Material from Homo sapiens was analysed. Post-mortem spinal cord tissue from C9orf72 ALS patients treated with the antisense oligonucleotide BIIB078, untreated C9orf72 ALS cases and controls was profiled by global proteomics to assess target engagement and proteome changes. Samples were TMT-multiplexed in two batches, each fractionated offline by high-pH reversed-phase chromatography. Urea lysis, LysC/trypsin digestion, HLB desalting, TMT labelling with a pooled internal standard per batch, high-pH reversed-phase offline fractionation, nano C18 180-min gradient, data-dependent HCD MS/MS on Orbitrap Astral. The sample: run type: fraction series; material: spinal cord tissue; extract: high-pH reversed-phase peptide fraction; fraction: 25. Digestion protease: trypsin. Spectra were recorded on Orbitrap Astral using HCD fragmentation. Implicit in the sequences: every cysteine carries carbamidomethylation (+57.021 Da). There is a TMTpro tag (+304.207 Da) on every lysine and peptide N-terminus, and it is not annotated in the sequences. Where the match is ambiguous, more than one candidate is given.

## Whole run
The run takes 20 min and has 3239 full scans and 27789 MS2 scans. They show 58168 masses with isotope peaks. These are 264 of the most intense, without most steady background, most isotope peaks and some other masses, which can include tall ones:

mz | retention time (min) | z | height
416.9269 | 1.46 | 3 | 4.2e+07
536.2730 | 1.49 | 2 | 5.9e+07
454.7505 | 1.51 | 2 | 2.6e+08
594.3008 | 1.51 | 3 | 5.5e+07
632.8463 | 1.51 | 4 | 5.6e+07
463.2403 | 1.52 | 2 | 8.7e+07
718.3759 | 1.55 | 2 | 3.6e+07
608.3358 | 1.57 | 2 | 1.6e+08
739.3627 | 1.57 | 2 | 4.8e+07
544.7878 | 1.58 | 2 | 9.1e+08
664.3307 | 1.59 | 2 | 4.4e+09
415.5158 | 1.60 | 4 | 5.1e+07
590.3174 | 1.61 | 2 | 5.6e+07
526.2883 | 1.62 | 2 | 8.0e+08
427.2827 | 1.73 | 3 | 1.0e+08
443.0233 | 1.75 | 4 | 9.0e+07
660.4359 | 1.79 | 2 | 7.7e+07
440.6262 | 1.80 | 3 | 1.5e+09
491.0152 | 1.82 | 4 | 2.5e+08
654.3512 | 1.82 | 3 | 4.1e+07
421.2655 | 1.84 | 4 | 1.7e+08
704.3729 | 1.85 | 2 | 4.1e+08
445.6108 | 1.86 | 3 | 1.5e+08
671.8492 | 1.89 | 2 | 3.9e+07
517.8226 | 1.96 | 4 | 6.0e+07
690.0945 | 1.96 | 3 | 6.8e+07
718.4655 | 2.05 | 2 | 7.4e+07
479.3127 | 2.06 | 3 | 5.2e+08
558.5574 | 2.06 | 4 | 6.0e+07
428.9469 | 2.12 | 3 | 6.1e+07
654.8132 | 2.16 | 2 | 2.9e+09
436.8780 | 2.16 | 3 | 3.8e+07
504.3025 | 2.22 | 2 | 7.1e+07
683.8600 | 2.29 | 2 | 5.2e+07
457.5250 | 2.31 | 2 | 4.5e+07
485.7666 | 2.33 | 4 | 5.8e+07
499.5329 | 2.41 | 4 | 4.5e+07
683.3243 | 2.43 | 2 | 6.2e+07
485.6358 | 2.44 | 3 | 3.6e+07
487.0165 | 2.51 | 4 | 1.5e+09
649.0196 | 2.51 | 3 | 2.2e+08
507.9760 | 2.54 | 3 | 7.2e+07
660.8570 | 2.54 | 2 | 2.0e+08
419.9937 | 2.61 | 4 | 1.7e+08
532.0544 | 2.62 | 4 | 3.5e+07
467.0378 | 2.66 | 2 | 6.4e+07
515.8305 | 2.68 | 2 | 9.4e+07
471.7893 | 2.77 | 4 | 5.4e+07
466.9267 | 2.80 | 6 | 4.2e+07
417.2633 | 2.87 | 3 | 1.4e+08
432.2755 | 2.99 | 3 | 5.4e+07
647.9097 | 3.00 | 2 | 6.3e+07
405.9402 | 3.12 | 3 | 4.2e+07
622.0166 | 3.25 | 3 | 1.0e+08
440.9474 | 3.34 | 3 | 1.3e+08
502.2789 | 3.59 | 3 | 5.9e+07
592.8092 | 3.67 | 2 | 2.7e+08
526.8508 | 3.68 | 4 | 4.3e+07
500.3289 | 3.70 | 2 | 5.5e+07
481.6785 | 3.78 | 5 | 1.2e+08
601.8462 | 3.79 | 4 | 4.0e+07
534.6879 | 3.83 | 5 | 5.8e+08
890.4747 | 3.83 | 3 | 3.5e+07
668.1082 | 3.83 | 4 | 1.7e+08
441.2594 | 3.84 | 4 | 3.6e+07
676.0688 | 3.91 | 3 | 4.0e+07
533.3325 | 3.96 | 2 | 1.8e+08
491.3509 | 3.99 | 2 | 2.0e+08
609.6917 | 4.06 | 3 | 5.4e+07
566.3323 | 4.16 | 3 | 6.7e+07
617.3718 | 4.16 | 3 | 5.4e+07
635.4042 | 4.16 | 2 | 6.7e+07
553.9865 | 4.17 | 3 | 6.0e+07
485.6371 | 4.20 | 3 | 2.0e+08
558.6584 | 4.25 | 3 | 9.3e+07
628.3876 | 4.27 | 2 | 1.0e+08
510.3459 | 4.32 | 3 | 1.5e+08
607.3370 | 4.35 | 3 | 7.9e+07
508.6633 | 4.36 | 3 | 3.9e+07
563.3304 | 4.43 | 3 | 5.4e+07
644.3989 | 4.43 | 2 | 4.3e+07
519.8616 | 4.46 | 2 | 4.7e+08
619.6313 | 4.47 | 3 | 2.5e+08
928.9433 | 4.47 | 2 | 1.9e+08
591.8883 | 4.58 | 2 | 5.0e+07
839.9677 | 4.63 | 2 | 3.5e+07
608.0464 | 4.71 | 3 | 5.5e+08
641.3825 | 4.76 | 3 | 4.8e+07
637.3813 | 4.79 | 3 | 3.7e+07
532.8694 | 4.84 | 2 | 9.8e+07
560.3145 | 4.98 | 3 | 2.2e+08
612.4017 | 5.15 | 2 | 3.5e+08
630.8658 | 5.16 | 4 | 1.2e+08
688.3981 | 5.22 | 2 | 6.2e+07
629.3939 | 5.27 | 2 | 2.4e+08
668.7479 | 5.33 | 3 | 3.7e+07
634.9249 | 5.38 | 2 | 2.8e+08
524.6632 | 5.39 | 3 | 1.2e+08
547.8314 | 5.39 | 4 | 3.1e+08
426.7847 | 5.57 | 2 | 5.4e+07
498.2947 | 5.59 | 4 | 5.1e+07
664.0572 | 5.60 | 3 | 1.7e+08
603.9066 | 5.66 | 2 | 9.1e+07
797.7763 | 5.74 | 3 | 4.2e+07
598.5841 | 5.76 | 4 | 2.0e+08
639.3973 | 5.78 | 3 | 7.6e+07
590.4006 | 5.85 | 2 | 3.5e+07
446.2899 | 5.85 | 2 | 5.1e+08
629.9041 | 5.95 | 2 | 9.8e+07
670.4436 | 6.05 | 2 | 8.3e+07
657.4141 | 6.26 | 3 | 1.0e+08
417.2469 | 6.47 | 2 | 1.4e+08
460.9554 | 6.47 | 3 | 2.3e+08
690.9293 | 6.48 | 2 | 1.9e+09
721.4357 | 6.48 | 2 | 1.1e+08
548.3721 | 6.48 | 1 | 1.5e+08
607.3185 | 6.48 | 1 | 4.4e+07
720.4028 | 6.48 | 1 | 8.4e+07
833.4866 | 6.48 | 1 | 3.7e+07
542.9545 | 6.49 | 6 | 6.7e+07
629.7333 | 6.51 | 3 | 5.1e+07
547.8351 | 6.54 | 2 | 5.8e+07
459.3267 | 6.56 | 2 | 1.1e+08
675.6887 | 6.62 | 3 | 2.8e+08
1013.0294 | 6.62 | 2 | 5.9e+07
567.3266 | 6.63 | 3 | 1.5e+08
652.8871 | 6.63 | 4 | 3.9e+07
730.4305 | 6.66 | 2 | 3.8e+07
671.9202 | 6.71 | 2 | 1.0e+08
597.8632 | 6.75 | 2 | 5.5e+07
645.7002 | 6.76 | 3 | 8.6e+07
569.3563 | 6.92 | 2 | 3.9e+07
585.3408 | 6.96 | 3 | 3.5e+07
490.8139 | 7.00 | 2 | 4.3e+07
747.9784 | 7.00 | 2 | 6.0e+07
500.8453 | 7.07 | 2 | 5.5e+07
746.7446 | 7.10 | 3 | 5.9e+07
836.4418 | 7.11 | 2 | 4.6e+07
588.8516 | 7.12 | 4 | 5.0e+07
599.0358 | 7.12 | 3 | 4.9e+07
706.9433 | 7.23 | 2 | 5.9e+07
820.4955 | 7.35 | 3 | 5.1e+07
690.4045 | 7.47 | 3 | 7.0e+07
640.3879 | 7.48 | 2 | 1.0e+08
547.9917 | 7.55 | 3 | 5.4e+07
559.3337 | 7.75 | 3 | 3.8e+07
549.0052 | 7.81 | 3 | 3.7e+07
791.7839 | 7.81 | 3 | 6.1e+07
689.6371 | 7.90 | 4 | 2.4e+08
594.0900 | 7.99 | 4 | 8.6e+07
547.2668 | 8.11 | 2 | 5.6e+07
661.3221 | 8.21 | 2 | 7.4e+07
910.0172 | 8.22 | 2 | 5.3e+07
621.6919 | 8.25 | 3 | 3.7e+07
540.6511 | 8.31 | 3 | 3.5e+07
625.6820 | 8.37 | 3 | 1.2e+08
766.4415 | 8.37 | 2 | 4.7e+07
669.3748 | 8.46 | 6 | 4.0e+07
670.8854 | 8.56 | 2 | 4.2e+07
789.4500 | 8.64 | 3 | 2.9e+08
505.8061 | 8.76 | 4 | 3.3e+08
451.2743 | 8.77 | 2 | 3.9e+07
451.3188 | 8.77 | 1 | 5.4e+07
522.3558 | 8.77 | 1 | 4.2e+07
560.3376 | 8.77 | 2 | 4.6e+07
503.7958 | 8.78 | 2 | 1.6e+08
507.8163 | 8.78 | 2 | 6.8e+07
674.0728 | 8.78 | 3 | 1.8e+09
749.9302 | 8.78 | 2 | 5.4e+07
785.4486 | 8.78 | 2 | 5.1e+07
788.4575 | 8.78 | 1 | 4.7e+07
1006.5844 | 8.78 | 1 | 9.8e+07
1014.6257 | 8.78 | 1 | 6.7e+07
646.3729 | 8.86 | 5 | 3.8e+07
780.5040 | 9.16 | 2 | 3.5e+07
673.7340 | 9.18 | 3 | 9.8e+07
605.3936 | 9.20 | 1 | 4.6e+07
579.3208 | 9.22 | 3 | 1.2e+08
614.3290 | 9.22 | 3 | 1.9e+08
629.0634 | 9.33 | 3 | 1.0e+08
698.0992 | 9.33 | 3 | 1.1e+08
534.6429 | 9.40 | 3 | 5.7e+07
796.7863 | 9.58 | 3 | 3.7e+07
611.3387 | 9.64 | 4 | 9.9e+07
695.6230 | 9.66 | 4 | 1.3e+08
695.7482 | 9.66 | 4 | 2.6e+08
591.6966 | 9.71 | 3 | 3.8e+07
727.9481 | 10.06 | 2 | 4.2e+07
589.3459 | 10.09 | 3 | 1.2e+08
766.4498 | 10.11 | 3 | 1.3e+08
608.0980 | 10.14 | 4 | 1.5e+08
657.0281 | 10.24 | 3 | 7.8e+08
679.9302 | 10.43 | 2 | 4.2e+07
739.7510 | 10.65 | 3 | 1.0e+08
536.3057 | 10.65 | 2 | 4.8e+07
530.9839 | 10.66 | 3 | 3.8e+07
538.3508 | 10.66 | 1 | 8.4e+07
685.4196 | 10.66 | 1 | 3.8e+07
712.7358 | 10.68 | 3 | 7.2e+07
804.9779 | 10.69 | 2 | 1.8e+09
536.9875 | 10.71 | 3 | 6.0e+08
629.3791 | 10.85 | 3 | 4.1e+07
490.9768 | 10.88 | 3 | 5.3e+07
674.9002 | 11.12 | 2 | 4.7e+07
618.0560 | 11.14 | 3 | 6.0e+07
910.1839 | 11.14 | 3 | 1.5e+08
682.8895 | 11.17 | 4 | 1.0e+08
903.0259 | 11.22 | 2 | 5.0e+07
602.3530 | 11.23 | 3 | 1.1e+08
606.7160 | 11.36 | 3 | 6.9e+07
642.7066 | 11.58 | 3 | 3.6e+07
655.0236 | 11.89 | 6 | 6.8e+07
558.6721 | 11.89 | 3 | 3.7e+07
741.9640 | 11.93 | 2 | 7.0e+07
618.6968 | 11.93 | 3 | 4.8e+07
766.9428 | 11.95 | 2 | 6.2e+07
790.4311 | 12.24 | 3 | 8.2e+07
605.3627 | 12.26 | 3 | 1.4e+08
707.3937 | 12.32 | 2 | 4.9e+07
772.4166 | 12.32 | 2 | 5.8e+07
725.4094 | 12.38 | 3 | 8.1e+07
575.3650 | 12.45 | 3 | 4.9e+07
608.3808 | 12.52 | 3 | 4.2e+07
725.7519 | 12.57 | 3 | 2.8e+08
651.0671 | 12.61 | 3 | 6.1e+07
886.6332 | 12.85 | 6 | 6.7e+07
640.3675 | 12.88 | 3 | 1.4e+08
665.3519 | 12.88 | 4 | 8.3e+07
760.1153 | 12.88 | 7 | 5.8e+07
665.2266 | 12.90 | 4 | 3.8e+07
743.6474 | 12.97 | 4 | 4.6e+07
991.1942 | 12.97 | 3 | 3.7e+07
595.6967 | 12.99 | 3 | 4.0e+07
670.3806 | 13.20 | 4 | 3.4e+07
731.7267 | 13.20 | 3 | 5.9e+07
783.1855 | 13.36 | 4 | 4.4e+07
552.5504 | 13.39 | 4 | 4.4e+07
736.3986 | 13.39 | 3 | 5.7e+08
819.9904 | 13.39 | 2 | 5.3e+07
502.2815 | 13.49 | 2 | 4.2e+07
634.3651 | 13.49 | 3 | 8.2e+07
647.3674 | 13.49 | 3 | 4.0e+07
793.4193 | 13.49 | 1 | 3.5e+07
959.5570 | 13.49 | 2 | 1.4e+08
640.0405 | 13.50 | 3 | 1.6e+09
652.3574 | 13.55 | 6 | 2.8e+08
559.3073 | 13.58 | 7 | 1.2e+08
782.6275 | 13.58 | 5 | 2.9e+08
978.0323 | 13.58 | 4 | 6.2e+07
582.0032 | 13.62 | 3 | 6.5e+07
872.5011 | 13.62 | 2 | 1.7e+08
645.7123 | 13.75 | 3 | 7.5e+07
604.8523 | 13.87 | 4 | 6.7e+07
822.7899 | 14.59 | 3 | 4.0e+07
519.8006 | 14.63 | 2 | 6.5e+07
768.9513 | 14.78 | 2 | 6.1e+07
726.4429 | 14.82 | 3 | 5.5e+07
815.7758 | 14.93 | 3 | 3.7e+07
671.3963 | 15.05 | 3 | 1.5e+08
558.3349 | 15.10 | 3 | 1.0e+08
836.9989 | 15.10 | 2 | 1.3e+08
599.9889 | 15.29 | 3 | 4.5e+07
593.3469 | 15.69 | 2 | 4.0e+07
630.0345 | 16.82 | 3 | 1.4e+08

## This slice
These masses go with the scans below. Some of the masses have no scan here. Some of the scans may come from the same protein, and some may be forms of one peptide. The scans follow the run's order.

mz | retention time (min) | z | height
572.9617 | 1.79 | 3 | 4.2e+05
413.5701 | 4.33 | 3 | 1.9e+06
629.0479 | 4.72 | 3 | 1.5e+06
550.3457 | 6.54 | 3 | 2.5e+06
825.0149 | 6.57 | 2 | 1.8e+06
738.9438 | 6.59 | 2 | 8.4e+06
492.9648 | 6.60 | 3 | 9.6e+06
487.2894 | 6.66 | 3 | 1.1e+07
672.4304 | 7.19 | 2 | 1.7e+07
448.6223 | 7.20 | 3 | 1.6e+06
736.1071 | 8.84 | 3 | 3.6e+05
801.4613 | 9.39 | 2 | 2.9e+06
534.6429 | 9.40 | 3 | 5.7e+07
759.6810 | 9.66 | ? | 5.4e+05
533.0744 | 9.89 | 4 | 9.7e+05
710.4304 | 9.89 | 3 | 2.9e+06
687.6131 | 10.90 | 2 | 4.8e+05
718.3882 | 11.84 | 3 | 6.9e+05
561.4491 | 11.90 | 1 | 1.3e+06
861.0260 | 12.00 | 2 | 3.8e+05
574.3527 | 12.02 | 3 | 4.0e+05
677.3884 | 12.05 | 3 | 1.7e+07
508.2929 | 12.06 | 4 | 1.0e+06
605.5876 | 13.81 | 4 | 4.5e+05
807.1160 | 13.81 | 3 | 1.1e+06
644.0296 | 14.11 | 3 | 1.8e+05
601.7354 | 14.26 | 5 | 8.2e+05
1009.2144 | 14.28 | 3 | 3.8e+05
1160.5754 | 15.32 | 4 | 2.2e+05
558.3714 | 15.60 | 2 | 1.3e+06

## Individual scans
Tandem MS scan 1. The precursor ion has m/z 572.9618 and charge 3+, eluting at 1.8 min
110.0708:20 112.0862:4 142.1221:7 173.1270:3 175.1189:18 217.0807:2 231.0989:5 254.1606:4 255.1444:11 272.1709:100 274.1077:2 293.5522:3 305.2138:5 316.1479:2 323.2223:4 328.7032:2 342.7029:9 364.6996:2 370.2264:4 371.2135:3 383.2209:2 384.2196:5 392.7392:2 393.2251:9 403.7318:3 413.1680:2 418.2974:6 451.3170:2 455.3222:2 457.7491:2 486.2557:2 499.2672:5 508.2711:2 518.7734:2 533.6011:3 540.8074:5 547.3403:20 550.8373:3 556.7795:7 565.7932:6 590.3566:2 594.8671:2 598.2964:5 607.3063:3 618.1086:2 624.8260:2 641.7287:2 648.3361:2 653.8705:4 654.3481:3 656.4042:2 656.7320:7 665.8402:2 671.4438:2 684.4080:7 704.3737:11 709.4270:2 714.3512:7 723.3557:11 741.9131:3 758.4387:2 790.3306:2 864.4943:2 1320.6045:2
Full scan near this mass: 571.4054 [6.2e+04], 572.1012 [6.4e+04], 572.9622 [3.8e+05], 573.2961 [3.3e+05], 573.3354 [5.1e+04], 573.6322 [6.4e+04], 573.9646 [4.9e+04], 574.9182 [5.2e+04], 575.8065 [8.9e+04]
Plausible peptides:
#1 IEHTETDTVDPR 99%
Peak assignments:
110.0708 imm(H)
112.0862 imm(R-NH3)
175.1189 y1
217.0807 internal TD
231.0989 internal TE
254.1606 y2-H2O
255.1444 y2-NH3
272.1709 y2
305.2138 intact tag
316.1479 internal DTV
342.7029 b3^2
384.2196 b4-H2O^2
393.2251 b4^2
418.2974 b1
457.7491 b5^2
499.2672 b6-H2O^2
508.2711 b6^2
547.3403 b2
556.7795 b7-H2O^2
607.3063 b8-H2O^2
656.4042 a3
665.8402 b9^2
714.3512 b10-H2O^2
723.3557 b10^2

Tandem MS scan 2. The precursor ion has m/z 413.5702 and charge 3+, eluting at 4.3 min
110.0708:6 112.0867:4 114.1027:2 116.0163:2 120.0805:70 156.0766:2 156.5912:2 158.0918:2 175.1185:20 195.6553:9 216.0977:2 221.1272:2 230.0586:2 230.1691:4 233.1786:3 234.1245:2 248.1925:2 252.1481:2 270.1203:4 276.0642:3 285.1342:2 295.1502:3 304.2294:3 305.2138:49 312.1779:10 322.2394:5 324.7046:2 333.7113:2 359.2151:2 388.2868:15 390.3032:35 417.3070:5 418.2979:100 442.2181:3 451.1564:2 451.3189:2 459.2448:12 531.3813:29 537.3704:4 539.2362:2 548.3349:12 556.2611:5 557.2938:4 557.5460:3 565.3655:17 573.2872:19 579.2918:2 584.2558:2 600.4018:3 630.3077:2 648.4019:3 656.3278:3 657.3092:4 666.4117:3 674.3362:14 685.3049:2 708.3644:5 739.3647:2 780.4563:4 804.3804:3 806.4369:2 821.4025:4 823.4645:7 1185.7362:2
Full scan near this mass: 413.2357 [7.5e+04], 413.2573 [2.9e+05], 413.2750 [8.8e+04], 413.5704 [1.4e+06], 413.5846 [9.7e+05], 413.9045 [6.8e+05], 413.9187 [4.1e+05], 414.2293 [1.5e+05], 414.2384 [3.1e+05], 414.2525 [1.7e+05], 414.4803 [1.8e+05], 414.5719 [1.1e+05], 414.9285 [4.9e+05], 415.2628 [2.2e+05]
Plausible peptides:
#1 LFTNFHR 60%
#2 IFTNFHR 40%
Peak assignments for the leading candidate:
110.0708 imm(H)
112.0867 imm(R-NH3)
120.0805 imm(F)
156.5912 y2^2
158.0918 y1-NH3
175.1185 y1
216.0977 internal TN
285.1342 internal FH
295.1502 y2-NH3
305.2138 intact tag
312.1779 y2
390.3032 a1
418.2979 b1
442.2181 y3-NH3
459.2448 y3
537.3704 a2
556.2611 y4-NH3
565.3655 b2
573.2872 y4
648.4019 b3-H2O
656.3278 y5-H2O
657.3092 y5-NH3
666.4117 b3
674.3362 y5
780.4563 b4
804.3804 y6-NH3
821.4025 y6

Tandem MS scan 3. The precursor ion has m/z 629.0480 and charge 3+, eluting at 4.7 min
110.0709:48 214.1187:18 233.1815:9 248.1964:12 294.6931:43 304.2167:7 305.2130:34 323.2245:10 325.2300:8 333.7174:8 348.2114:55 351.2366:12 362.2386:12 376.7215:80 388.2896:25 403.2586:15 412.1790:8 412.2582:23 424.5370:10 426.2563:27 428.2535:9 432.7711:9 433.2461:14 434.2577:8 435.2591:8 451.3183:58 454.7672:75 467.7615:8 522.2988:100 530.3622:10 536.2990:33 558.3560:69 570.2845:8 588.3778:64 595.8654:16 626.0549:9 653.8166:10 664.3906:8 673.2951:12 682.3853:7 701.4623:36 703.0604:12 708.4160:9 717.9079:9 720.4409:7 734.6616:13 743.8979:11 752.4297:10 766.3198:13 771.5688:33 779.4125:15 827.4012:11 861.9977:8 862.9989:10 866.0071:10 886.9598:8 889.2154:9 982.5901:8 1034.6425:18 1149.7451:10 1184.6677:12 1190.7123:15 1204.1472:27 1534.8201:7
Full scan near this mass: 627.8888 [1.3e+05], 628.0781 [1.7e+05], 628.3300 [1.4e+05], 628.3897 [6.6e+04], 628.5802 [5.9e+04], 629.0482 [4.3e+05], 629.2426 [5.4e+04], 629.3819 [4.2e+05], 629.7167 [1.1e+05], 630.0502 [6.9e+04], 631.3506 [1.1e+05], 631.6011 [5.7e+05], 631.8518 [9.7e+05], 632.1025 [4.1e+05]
Plausible peptides:
#1 GPVHGVGYILHK 99%
Peak assignments:
110.0709 imm(H)
214.1187 internal GVG
294.6931 y2^2
305.2130 intact tag
348.2114 b4^2
351.2366 y3^2
362.2386 b1
376.7215 b5^2
426.2563 b6^2
433.2461 internal VGYI
451.3183 y1
454.7672 b7^2
530.3622 a3
536.2990 b8^2
558.3560 b3
588.3778 y2
595.8654 y8^2
664.3906 y9^2
701.4623 y3
717.9079 b11^2
752.4297 b5
1034.6425 y6
1184.6677 b9
1190.7123 y8

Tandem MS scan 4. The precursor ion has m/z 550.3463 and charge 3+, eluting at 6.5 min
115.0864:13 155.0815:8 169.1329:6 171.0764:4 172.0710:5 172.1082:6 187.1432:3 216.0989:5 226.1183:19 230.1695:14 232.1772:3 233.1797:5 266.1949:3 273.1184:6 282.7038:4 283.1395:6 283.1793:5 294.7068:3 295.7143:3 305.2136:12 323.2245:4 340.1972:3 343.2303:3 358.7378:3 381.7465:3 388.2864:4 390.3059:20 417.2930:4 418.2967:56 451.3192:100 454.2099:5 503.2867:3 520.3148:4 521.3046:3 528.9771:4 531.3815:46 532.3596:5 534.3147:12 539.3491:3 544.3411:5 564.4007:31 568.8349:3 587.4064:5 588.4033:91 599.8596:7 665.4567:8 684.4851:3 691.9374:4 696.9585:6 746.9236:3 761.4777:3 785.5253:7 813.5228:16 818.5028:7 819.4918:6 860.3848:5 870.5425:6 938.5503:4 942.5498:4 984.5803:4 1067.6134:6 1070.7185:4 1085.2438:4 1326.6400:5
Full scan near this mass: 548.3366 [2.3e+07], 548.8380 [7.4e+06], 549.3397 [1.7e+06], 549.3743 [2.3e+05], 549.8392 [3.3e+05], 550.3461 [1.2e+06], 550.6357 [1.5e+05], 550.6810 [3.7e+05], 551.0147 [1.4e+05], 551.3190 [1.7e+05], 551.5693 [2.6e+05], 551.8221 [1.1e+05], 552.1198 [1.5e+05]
Plausible peptides:
#1 ILGPQGNTIK 99%
Peak assignments:
155.0815 internal GP
172.0710 internal GN
216.0989 internal NT
226.1183 internal PQ
273.1184 internal GNT
282.7038 y2^2
283.1395 internal GPQ
305.2136 intact tag
390.3059 a1
418.2967 b1
451.3192 y1
531.3815 b2
544.3411 p-H2O^3
564.4007 y2
588.4033 b3
665.4567 y3
761.4777 y4-H2O
813.5228 b5
818.5028 y5-H2O
819.4918 y5-NH3
870.5425 b6
984.5803 b7
1067.6134 b8-H2O

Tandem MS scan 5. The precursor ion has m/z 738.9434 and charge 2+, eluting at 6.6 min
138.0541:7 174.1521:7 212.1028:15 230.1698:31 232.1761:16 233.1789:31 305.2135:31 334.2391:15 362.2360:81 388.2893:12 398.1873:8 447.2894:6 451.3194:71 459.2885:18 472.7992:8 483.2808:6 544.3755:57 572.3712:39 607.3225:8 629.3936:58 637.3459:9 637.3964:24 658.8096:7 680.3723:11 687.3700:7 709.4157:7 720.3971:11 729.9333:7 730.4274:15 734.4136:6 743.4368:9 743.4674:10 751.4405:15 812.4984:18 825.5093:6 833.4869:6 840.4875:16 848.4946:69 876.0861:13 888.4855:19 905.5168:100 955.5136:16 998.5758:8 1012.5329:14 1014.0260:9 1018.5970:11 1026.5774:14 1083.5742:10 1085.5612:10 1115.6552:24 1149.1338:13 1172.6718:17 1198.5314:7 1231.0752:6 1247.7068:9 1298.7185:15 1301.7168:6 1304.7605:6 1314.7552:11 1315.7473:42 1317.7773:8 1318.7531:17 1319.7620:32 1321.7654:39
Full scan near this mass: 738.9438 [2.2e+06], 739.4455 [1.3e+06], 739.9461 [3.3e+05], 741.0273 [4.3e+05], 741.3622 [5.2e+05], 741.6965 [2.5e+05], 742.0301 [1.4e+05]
Plausible peptides:
#1 GPLGPNWK 99%
Peak assignments:
212.1028 internal PN
305.2135 intact tag
334.2391 a1
362.2360 b1
451.3194 y1
459.2885 b2
544.3755 a3
572.3712 b3
629.3936 b4
637.3964 y2
729.9333 p-H2O^2
730.4274 p-NH3^2
734.4136 y3-NH3
751.4405 y3
812.4984 a6
840.4875 b6
848.4946 y4
888.4855 y5-NH3
905.5168 y5
998.5758 a7
1018.5970 y6
1026.5774 b7
1115.6552 y7

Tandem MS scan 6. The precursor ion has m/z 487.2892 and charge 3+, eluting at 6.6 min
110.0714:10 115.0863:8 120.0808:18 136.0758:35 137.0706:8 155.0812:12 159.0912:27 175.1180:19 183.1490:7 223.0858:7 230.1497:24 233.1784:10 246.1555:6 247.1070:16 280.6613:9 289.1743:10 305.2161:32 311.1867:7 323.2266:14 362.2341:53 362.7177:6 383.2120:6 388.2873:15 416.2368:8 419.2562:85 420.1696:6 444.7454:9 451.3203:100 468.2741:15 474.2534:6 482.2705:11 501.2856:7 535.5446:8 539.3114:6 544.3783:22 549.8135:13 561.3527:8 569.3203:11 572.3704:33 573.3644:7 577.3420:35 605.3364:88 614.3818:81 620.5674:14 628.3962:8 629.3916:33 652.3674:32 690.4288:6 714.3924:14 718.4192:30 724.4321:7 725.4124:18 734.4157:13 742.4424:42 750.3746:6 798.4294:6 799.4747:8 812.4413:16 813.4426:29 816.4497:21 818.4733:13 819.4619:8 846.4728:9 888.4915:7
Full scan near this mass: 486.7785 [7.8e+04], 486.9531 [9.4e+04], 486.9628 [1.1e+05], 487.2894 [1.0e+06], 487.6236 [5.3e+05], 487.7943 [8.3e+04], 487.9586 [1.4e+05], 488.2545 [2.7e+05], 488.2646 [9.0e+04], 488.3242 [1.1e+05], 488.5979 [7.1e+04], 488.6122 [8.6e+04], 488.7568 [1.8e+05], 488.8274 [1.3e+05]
Relative to scan 5, this peptide measures about 17.03 Da lighter. Shared peaks include scan 5's b1, b3, b4 and y1. Shifted by that mass: scan 5's y3 to 734.4157, y5 to 888.4915.
Plausible peptides:
#1 GPLGPN(-17.03)WK 70%
Peak assignments:
159.0912 imm(W)
362.2341 b1
416.2368 y4^2
444.7454 y5^2
451.3203 y1
501.2856 y6^2
544.3783 a3
549.8135 y7^2
572.3704 b3
629.3916 b4
734.4157 y3
888.4915 y5

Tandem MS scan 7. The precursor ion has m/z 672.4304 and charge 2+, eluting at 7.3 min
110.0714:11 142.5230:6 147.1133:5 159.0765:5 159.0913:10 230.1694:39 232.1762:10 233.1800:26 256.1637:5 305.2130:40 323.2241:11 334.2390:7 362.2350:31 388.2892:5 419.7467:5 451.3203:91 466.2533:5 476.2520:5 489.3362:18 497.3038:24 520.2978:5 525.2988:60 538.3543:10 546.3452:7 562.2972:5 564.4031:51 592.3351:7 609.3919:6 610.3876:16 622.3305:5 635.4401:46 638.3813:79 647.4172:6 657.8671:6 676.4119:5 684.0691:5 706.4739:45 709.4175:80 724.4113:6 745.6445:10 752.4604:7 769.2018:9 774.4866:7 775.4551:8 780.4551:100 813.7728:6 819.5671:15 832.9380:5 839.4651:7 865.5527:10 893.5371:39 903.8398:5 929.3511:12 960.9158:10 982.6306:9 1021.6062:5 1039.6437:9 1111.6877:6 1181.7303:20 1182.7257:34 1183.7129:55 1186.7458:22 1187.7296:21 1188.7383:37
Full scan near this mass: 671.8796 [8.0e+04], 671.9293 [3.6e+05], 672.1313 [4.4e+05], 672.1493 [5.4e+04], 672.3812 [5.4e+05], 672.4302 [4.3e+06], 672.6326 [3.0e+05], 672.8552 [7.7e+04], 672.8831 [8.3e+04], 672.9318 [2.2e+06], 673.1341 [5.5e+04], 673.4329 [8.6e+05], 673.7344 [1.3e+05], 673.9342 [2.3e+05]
Plausible peptides:
#1 GYLAAIK 99%
Peak assignments:
256.1637 internal LAA
305.2130 intact tag
334.2390 a1
362.2350 b1
451.3203 y1
497.3038 a2
525.2988 b2
564.4031 y2
610.3876 a3
635.4401 y3
638.3813 b3
706.4739 y4
709.4175 b4
752.4604 a5
780.4551 b5
819.5671 y5
893.5371 b6
982.6306 y6

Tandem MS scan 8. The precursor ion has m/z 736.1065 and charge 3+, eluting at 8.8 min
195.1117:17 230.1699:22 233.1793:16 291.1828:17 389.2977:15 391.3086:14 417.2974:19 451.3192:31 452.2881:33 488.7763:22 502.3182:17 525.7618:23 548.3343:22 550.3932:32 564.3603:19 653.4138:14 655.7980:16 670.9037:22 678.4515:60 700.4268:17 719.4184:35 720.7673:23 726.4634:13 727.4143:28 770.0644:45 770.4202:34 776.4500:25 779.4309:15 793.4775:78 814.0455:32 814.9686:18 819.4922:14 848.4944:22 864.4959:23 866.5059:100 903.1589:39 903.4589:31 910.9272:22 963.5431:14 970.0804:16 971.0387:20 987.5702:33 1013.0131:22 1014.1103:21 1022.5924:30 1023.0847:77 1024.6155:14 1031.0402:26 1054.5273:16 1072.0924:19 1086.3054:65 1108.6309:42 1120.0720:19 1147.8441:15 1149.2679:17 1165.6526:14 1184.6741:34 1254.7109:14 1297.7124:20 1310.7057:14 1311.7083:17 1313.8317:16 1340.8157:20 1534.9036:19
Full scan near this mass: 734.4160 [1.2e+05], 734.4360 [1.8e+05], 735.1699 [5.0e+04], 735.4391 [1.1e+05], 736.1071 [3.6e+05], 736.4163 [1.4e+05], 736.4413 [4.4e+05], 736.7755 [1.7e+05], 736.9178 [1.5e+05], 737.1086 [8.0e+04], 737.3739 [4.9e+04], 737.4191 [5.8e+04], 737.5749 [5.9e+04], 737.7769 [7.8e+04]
Plausible peptides:
#1 FLIDKN(+0.98)GCVVK 99%
Peak assignments:
451.3192 y1
452.2881 b1
550.3932 y2
670.9037 b6^2
678.4515 b3
770.4202 b8-H2O^2
776.4500 internal IDKN(+0.98)
779.4309 b8^2
793.4775 b4
866.5059 y5
1340.8157 b6

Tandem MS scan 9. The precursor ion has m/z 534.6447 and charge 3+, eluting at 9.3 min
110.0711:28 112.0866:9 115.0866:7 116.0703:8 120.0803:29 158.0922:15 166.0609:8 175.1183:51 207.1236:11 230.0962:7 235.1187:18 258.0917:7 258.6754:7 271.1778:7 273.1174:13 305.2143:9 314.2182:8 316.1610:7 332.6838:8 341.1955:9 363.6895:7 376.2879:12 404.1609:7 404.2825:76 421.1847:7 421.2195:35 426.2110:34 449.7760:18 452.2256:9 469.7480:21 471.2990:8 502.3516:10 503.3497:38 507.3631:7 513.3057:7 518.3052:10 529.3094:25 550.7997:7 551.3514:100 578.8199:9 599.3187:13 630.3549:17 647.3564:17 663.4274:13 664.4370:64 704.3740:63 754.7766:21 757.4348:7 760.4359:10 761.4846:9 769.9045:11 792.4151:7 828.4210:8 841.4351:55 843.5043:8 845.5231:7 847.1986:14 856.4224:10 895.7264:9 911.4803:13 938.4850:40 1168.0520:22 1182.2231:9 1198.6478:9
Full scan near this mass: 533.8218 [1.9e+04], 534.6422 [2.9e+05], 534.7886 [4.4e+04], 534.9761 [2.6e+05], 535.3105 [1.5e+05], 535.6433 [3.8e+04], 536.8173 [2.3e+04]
Plausible peptides:
#1 VFIPHGLIMDR 99%
Peak assignments:
110.0711 imm(H)
112.0866 imm(R-NH3)
120.0803 imm(F)
158.0922 y1-NH3
175.1183 y1
207.1236 internal PH-CO
235.1187 internal PH
273.1174 y2-NH3
305.2143 intact tag
376.2879 a1
404.1609 y3-NH3
404.2825 b1
421.1847 y3
421.2195 y7^2
449.7760 b5^2
469.7480 y8^2
518.3052 internal PHGLI
551.3514 b2
647.3564 y5
664.4370 b3
704.3740 y6
761.4846 b4
841.4351 y7
938.4850 y8
1198.6478 y10

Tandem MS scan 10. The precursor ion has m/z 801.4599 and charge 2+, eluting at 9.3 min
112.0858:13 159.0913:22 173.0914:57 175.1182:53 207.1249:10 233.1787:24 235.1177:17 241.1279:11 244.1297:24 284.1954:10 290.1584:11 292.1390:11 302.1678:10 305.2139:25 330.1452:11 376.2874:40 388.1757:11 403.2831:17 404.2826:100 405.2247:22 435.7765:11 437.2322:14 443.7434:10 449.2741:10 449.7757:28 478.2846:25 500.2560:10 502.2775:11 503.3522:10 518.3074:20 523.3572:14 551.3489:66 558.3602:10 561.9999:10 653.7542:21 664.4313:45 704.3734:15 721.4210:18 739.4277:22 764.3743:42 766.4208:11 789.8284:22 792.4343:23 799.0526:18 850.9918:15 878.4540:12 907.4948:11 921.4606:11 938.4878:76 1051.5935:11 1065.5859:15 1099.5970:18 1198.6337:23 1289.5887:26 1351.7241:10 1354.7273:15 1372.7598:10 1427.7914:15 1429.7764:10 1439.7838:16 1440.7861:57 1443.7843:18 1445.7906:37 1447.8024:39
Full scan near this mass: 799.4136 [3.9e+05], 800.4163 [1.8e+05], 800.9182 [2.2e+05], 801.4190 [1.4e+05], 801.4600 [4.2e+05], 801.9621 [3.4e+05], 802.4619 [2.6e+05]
Same neutral mass as scan 9, at another charge and at about the same time. The peaks in common include scan 9's b1, b2, b3, b5^2, y1, y6, y8 and y10.
Plausible peptides:
#1 VFIPHGLIMDR 98%
Peak assignments:
112.0858 imm(R-NH3)
175.1182 y1
284.1954 internal GLI
292.1390 internal PHG
305.2139 intact tag
376.2874 a1
404.2826 b1
405.2247 internal IPHG
449.7757 b5^2
478.2846 b6^2
518.3074 internal PHGLI
523.3572 a2
551.3489 b2
664.4313 b3
704.3734 y6
921.4606 y8-NH3
938.4878 y8
1198.6337 y10
1427.7914 b10

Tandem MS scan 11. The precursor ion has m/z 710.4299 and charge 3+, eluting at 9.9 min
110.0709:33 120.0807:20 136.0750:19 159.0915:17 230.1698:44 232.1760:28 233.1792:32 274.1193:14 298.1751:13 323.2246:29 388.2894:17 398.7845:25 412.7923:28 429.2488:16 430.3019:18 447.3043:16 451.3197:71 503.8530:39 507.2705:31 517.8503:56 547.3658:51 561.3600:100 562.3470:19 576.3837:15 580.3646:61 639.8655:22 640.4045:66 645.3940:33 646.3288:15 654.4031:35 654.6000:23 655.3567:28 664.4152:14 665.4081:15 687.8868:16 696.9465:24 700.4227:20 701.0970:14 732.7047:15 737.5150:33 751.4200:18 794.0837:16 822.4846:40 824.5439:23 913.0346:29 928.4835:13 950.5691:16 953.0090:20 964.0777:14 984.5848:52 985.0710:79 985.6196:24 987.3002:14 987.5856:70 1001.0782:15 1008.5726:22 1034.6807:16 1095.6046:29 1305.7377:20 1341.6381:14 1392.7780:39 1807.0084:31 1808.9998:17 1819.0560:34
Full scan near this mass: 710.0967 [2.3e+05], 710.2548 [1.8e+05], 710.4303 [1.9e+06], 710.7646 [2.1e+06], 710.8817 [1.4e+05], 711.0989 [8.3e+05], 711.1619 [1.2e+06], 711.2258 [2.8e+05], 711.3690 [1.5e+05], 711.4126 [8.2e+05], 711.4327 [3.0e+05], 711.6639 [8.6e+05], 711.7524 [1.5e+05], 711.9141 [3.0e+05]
Plausible peptides:
#1 KSPLSWIEEK 99%
Peak assignments:
159.0915 imm(W)
298.1751 internal SPL
451.3197 y1
517.8503 b4^2
561.3600 b5^2
562.3470 y2-H2O
580.3646 y2
645.3940 b6-H2O^2
654.4031 b6^2
687.8868 y9-H2O^2
737.5150 b1
822.4846 y4
824.5439 b2
1008.5726 y5
1034.6807 b4
1095.6046 y6
1305.7377 y8
1392.7780 y9

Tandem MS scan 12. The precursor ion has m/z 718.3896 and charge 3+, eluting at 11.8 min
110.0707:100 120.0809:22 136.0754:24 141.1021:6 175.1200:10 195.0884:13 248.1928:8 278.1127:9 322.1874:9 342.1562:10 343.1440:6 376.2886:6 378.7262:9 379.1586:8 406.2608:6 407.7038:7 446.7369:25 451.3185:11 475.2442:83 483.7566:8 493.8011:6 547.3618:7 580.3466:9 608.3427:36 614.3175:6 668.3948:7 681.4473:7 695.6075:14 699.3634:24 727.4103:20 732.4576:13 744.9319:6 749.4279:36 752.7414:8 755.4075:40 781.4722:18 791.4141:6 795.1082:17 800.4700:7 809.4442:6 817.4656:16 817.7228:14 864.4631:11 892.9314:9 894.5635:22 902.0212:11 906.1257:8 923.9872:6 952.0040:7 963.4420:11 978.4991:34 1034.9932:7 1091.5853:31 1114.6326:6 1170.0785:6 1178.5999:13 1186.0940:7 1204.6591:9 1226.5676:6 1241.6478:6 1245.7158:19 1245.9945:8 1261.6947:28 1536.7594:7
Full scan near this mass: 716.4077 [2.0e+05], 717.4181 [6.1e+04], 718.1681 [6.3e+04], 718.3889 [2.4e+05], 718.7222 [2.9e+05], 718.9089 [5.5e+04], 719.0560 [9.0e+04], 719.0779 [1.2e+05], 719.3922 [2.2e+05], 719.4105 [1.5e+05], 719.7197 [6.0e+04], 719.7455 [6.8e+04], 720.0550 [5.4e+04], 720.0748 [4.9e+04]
Plausible peptides:
#1 TMAFHGLLNDGTVGIFR 99%
Peak assignments:
110.0707 imm(H)
120.0809 imm(F)
175.1200 y1
195.0884 internal HG
322.1874 y2
342.1562 internal FHG
406.2608 b1
446.7369 b5^2
475.2442 b6^2
580.3466 a3
608.3427 b3
727.4103 a4
749.4279 y7
755.4075 b4
864.4631 y8
978.4991 y9
1091.5853 y10
1204.6591 y11
1261.6947 y12

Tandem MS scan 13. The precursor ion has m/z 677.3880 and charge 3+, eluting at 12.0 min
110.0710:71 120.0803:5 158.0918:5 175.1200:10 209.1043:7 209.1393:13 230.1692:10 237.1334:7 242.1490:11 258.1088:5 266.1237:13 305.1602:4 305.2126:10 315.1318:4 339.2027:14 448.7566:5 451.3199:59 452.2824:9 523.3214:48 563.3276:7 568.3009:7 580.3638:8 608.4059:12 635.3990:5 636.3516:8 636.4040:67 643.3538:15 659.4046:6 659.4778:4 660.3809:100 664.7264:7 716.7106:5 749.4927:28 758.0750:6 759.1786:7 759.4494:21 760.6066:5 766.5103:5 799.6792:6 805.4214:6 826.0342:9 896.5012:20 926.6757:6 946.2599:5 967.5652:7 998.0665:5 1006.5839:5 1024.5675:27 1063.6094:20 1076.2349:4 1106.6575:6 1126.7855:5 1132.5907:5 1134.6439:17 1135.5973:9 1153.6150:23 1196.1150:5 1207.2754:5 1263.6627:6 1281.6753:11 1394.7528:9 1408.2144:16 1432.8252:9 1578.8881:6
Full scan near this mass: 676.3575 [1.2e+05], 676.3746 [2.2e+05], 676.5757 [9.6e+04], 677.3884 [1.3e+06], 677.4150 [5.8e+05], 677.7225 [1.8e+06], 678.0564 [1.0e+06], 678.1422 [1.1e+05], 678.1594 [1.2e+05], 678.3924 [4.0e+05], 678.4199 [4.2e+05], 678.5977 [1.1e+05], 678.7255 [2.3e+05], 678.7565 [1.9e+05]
Plausible peptides:
#1 FALLQEGAHVPLQFR 99%
Peak assignments:
110.0710 imm(H)
120.0803 imm(F)
158.0918 y1-NH3
175.1200 y1
209.1043 internal AH
209.1393 internal HV-CO
237.1334 internal HV
242.1490 internal LQ
258.1088 internal QE
266.1237 internal GAH
305.1602 y2-NH3
305.2126 intact tag
315.1318 internal QEG
339.2027 internal PLQ
448.7566 y7^2
452.2824 b1
523.3214 b2
563.3276 y4
568.3009 y10-H2O^2
608.4059 a3
636.3516 b9^2
636.4040 b3
643.3538 y5-NH3
660.3809 y5
749.4927 b4
759.4494 y6
896.5012 y7
967.5652 y8
1006.5839 b6
1024.5675 y9
1063.6094 b7
1106.6575 a8
1134.6439 b8
1135.5973 y10-H2O
1153.6150 y10
1263.6627 y11-H2O
1281.6753 y11
1394.7528 y12
1578.8881 y14

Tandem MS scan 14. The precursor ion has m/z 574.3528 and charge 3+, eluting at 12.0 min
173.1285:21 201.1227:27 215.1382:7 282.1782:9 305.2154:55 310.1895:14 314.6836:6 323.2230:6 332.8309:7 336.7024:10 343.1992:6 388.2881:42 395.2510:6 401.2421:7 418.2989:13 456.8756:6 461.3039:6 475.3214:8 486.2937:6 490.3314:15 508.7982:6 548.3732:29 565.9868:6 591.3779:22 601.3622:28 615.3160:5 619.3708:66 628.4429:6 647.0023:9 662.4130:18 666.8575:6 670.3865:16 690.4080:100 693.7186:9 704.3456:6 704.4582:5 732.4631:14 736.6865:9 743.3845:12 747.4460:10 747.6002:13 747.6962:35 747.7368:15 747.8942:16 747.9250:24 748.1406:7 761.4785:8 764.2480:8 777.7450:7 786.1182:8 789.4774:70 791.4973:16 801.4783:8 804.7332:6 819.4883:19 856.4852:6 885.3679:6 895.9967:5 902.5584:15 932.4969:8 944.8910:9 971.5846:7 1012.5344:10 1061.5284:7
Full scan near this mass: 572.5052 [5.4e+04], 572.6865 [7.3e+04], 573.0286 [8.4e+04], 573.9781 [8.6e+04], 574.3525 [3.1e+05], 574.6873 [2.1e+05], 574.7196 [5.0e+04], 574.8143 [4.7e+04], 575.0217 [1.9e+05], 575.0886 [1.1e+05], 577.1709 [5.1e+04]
Plausible peptides:
#1 VSQLEAQLPK 90%
Peak assignments:
305.2154 intact tag
486.2937 y6-H2O^2
548.3732 y2
591.3779 a3
601.3622 b3-H2O
619.3708 b3
704.4582 a4
732.4631 b4
971.5846 y6-H2O

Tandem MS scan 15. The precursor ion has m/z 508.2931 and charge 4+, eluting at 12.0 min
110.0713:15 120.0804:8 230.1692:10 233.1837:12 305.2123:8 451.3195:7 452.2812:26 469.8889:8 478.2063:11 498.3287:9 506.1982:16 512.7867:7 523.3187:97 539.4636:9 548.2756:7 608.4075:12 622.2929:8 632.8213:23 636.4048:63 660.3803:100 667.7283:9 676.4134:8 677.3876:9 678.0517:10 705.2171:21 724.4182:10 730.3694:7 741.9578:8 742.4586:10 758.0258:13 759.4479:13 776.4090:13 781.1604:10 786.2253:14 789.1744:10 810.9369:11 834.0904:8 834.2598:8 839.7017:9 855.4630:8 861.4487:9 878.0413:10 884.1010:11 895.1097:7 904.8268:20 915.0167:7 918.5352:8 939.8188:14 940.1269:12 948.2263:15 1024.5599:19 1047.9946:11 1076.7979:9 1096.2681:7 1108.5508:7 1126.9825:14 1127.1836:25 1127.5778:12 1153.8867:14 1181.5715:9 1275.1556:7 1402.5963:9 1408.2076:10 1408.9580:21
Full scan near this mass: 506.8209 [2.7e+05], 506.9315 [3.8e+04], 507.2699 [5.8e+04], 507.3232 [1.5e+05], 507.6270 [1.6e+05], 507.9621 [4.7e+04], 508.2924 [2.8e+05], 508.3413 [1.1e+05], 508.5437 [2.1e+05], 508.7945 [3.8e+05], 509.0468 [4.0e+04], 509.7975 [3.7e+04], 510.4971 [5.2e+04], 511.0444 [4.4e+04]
The same neutral mass as scan 13, in a different charge state and at about the same time. Shared peaks include that scan's b1, b2, b3, y5, y6 and y9.
Plausible peptides:
#1 FALLQEGAHVPLQFR 90%
Peak assignments:
110.0713 imm(H)
120.0804 imm(F)
305.2123 intact tag
452.2812 b1
512.7867 y9^2
523.3187 b2
608.4075 a3
632.8213 y11-NH3^2
636.4048 b3
660.3803 y5
677.3876 p^3
759.4479 y6
1024.5599 y9

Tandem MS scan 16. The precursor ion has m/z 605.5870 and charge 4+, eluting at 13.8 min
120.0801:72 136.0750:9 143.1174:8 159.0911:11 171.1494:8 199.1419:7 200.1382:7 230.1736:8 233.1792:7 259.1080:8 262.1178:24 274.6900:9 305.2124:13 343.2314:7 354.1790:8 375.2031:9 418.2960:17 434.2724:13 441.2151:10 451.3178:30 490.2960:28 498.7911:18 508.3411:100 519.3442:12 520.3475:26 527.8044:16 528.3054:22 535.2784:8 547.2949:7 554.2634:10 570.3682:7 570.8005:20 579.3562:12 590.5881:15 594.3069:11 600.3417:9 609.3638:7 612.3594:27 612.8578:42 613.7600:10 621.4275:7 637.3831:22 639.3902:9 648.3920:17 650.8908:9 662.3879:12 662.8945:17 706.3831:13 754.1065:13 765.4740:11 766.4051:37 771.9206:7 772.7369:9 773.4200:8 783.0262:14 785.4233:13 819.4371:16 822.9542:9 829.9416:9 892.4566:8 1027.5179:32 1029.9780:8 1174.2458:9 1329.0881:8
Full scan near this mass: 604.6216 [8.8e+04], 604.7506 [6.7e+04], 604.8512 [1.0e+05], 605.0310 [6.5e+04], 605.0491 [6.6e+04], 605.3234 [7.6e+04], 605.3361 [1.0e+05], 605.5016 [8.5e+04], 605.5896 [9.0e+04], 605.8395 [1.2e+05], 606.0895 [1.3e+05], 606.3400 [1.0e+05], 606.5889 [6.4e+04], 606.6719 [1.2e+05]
Plausible peptides:
#1 QGFEFNIMVVGQSGLGK 90%
Peak assignments:
120.0801 imm(F)
305.2124 intact tag
375.2031 internal FNI
451.3178 y1
490.2960 b2
508.3411 y2
609.3638 a3
621.4275 y3
765.4740 y5
766.4051 b4
1027.5179 b6

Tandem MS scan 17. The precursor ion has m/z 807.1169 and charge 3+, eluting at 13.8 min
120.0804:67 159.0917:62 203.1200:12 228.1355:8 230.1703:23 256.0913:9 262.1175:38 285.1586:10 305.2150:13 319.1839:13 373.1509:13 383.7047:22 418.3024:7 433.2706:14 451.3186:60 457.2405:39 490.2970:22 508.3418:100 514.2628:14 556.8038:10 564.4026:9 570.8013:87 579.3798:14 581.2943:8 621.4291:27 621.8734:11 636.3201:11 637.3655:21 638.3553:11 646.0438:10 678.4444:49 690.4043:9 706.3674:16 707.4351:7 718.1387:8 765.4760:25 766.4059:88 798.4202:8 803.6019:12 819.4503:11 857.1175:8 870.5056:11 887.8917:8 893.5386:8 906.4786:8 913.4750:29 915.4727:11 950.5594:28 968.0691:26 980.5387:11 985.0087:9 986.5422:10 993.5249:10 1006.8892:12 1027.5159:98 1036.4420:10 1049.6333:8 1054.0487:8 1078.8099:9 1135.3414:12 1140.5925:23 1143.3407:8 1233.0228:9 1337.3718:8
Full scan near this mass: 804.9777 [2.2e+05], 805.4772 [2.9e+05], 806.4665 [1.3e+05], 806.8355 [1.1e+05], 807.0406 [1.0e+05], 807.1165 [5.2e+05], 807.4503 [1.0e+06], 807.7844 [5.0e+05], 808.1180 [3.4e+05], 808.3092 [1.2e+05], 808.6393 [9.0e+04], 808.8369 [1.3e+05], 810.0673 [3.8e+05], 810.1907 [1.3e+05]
Same neutral mass as scan 16, at another charge and at about the same time. Recurring here: that scan's b2, b4, b6, y1, y2, y3 and y5.
Plausible peptides:
#1 QGFEFNIMVVGQSGLGK 99%
Peak assignments:
120.0804 imm(F)
228.1355 internal NI
262.1175 internal FN
305.2150 intact tag
433.2706 b1
451.3186 y1
490.2970 b2
508.3418 y2
621.4291 y3
637.3655 b3
678.4444 y4
765.4760 y5
766.4059 b4
893.5386 y6
913.4750 b5
950.5594 y7
1027.5159 b6
1049.6333 y8
1140.5925 b7

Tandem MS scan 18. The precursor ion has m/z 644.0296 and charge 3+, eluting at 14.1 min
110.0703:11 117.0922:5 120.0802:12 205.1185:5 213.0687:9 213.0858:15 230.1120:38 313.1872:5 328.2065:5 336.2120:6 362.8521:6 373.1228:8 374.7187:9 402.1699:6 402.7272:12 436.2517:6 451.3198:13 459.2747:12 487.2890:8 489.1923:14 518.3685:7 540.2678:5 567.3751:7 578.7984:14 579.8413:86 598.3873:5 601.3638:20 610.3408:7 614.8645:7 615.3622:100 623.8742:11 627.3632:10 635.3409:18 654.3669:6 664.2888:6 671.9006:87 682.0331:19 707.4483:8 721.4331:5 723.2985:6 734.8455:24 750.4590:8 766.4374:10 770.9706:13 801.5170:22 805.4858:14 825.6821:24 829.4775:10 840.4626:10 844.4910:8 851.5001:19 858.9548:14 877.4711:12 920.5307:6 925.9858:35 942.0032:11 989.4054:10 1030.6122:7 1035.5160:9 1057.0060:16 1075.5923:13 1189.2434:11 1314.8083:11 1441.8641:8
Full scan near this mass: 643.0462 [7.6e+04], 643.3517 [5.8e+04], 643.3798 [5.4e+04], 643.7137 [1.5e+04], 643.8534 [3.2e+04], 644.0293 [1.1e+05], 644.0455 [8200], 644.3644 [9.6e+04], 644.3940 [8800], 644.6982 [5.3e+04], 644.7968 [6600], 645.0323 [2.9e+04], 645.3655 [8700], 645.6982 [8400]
Plausible peptides:
#1 RVEDILQALVVCPN 99%
Peak assignments:
213.0858 y2-NH3
230.1120 y2
313.1872 internal LQA
336.2120 b3-H2O^2
402.7272 b4^2
459.2747 b5^2
579.8413 b7^2
615.3622 b8^2
671.9006 b9^2
721.4331 b10^2
770.9706 b11^2
1030.6122 b6
1441.8641 b10

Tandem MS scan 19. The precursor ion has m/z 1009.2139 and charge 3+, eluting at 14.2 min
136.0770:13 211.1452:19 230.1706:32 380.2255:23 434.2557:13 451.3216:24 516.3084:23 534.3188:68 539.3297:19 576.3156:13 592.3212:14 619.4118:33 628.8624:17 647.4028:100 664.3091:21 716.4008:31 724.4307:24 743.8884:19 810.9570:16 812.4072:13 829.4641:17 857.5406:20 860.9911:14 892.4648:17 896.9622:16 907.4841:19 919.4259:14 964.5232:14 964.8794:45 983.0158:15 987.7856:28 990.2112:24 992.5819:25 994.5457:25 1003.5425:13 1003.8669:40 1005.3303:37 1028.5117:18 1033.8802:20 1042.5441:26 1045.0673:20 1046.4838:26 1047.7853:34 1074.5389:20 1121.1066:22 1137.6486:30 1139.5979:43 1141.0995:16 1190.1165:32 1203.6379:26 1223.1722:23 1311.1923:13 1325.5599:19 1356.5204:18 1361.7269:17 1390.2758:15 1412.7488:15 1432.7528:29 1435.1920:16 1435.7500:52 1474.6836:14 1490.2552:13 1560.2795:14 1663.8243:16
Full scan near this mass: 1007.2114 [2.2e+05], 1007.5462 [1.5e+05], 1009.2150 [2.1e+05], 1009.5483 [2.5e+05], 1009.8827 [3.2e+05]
Plausible peptides:
#1 TQIPILTYQGGSVEAAQAFLCK with a sodium ion in place of a proton (+21.982 Da) (unlocalised) 40%
Peak assignments:
136.0770 imm(Y)
451.3216 y1
516.3084 b2-H2O
534.3188 b2
619.4118 a3
647.4028 b3
716.4008 internal PILTYQ
724.4307 y3
857.5406 b5
1003.5425 p-NH3^3
1028.5117 y16^2
1190.1165 y19^2
1663.8243 y13

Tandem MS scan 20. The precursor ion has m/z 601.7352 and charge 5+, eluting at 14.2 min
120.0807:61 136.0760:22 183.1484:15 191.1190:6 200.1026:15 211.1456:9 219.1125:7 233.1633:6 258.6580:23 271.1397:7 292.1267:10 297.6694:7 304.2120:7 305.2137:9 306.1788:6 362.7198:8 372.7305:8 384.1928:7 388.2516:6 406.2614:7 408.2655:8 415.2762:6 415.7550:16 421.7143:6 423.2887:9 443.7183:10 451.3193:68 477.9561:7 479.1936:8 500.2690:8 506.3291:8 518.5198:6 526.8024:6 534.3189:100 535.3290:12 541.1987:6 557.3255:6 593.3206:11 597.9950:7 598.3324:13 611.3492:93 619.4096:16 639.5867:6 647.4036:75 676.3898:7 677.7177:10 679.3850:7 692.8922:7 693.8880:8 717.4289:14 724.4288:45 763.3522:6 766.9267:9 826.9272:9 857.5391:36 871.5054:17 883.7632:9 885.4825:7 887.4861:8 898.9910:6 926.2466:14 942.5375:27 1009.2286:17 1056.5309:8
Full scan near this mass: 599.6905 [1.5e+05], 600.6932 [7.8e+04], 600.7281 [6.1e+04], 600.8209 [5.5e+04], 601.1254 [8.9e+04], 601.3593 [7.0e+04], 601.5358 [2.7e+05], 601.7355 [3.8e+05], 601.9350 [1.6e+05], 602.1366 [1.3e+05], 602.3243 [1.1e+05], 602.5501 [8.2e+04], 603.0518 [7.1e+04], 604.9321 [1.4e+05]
Plausible peptides:
#1 TQIPILTYQGGSVEAAQAFLCK with an M+1 precursor 90%
Peak assignments:
120.0807 imm(F)
136.0760 imm(Y)
183.1484 internal IP-CO
191.1190 internal AF-CO
200.1026 internal AQ
211.1456 internal IP
219.1125 internal AF
271.1397 internal AAQ
292.1267 internal YQ
305.2137 intact tag
306.1788 y2^2
362.7198 y3^2
406.2614 b1
451.3193 y1
506.3291 a2
534.3189 b2
611.3492 y2
619.4096 a3
647.4036 b3
724.4288 y3
857.5391 b5
871.5054 y4
942.5375 y5

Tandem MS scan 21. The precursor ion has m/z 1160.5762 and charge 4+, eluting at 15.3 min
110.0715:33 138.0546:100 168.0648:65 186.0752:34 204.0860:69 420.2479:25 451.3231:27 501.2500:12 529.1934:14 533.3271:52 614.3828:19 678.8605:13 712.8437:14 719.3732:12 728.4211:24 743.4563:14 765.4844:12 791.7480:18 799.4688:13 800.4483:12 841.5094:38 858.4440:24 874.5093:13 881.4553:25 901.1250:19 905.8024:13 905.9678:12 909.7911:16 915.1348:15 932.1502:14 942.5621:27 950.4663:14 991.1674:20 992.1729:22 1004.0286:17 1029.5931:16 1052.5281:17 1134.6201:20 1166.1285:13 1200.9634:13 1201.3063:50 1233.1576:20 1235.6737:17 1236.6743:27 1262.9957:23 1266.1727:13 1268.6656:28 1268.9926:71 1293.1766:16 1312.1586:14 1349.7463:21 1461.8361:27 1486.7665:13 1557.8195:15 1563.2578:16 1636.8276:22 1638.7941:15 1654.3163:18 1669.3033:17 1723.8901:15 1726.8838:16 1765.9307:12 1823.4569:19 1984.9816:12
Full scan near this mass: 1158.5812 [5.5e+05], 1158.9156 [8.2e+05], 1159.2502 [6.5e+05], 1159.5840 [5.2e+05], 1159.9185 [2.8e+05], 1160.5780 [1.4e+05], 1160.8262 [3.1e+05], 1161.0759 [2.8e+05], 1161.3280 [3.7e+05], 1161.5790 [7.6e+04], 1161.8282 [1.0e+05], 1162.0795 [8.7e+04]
Plausible peptides:
#1 DLPIMFDVLIHDPSHFLN(+1038.38)YSTINYK 90%
Peak assignments:
110.0715 imm(H)
138.0546 HexNAc fragment oxonium
168.0648 HexNAc-2H2O oxonium
186.0752 HexNAc-H2O oxonium
204.0860 HexNAc oxonium
420.2479 b1
451.3231 y1
533.3271 b2
614.3828 y2
728.4211 y3
743.4563 b4
841.5094 y4
874.5093 b5
909.7911 y20^3
942.5621 y5
991.1674 y22^3
1029.5931 y6
1200.9634 Y0^3
1201.3063 Y0^3 M+1
1233.1576 y18^2
1235.6737 b8
1268.6656 Y1^3
1268.9926 Y1^3 M+1
1461.8361 b10
1984.9816 y14-H2O

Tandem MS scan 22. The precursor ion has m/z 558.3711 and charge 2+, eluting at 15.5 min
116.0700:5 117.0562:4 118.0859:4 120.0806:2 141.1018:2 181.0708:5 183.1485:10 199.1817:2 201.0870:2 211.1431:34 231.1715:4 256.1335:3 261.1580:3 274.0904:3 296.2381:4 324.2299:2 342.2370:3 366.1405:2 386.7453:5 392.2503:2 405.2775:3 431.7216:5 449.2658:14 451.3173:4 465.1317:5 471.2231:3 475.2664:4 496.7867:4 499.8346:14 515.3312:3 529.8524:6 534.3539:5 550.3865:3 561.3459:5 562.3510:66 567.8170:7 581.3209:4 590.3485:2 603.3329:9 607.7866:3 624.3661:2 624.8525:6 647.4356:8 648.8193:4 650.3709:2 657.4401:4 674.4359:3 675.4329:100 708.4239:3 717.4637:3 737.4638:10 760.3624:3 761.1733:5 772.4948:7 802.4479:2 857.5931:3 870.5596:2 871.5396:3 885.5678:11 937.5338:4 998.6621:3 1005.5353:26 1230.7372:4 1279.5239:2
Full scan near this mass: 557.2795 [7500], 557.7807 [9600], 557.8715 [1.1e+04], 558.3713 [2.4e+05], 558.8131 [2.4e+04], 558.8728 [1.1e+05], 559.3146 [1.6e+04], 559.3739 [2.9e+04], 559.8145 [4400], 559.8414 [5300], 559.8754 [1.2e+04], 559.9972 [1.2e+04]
Plausible peptides:
#1 SGILPILV 90%
#2 SGLLPILV 10%
Peak assignments for the leading candidate:
118.0859 y1
183.1485 internal LP-CO
211.1431 internal LP
231.1715 y2
324.2299 internal ILP
392.2503 b1
449.2658 b2
534.3539 a3
562.3510 b3
647.4356 a4
675.4329 b4
772.4948 b5
885.5678 b6
998.6621 b7

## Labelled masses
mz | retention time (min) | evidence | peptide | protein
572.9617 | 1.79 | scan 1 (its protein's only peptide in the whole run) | IEHTETDTVDPR | TMEM63B (rests on one peptide)
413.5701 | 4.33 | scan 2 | LFTNFHR (I or L uncertain) | PITPNA (or a close relative)
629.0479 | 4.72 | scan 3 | GPVHGVGYILHK | IGSF1
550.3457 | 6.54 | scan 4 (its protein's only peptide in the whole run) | ILGPQGNTIK | KHDRBS1 (rests on one peptide)
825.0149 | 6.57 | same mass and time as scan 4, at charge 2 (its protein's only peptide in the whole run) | ILGPQGNTIK | KHDRBS1 (rests on one peptide)
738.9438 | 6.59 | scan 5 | GPLGPNWK | PITPNA (or a close relative)
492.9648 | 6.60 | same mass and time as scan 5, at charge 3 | GPLGPNWK | PITPNA (or a close relative)
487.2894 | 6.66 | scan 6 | GPLGPN(-17.03)WK (uncertain) | PITPNA (or a close relative), if the peptide is right
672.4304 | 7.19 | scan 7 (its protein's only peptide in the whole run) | GYLAAIK | AMPH (rests on one peptide)
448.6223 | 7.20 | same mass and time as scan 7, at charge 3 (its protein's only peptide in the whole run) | GYLAAIK | AMPH (rests on one peptide)
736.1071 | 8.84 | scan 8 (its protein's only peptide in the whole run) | FLIDKN(+0.98)GCVVK | GPX4 (rests on one peptide)
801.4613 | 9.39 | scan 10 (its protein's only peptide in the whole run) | VFIPHGLIMDR | HPRT1 (rests on one peptide)
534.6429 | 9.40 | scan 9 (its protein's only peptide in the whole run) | VFIPHGLIMDR | HPRT1 (rests on one peptide)
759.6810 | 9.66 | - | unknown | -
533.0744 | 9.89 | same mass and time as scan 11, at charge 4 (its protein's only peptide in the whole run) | KSPLSWIEEK | BLVRA (rests on one peptide)
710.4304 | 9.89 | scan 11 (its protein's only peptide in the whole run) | KSPLSWIEEK | BLVRA (rests on one peptide)
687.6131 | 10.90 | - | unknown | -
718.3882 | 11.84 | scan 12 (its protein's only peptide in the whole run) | TMAFHGLLNDGTVGIFR | ZYG11B (rests on one peptide)
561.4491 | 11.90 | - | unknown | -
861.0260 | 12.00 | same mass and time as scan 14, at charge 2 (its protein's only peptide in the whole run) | VSQLEAQLPK | PDE4DIP (or a close relative) (rests on one peptide)
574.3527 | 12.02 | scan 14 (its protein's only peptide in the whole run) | VSQLEAQLPK | PDE4DIP (or a close relative) (rests on one peptide)
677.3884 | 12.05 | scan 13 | FALLQEGAHVPLQFR | IGSF1
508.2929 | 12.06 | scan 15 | FALLQEGAHVPLQFR | IGSF1
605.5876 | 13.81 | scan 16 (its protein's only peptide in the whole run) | QGFEFNIMVVGQSGLGK | SEPTIN9 (rests on one peptide)
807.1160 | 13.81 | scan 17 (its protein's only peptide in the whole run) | QGFEFNIMVVGQSGLGK | SEPTIN9 (rests on one peptide)
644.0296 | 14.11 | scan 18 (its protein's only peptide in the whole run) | RVEDILQALVVCPN | ZFYVE26 (rests on one peptide)
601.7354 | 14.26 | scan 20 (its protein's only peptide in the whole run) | TQIPILTYQGGSVEAAQAFLCK with an M+1 precursor | DGLUCY (rests on one peptide)
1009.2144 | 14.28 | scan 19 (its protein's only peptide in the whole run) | TQIPILTYQGGSVEAAQAFLCK with a sodium ion in place of a proton (+21.982 Da) (unlocalised) (only a guess) | DGLUCY, if the peptide is right (rests on one peptide)
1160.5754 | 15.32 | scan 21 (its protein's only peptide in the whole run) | DLPIMFDVLIHDPSHFLN(+1038.38)YSTINYK | GPNMB (rests on one peptide)
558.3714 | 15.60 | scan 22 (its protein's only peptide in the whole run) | SGILPILV | KPNA4 (or a close relative) (rests on one peptide)

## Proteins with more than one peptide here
- Scans 2 and 5: 2 peptides of Phosphatidylinositol transfer protein alpha isoform (PITPNA, Q00169). These scans cover residues 171-178 and 220-226 of its 270 residues. Each could also come from a close relative. Scan 6 may belong here too.
- Scans 3, 13 and 15: 2 peptides of Immunoglobulin superfamily member 1 (IGSF1, Q8N6C5). These scans cover residues 904-918 and 993-1004 of its 1336 residues.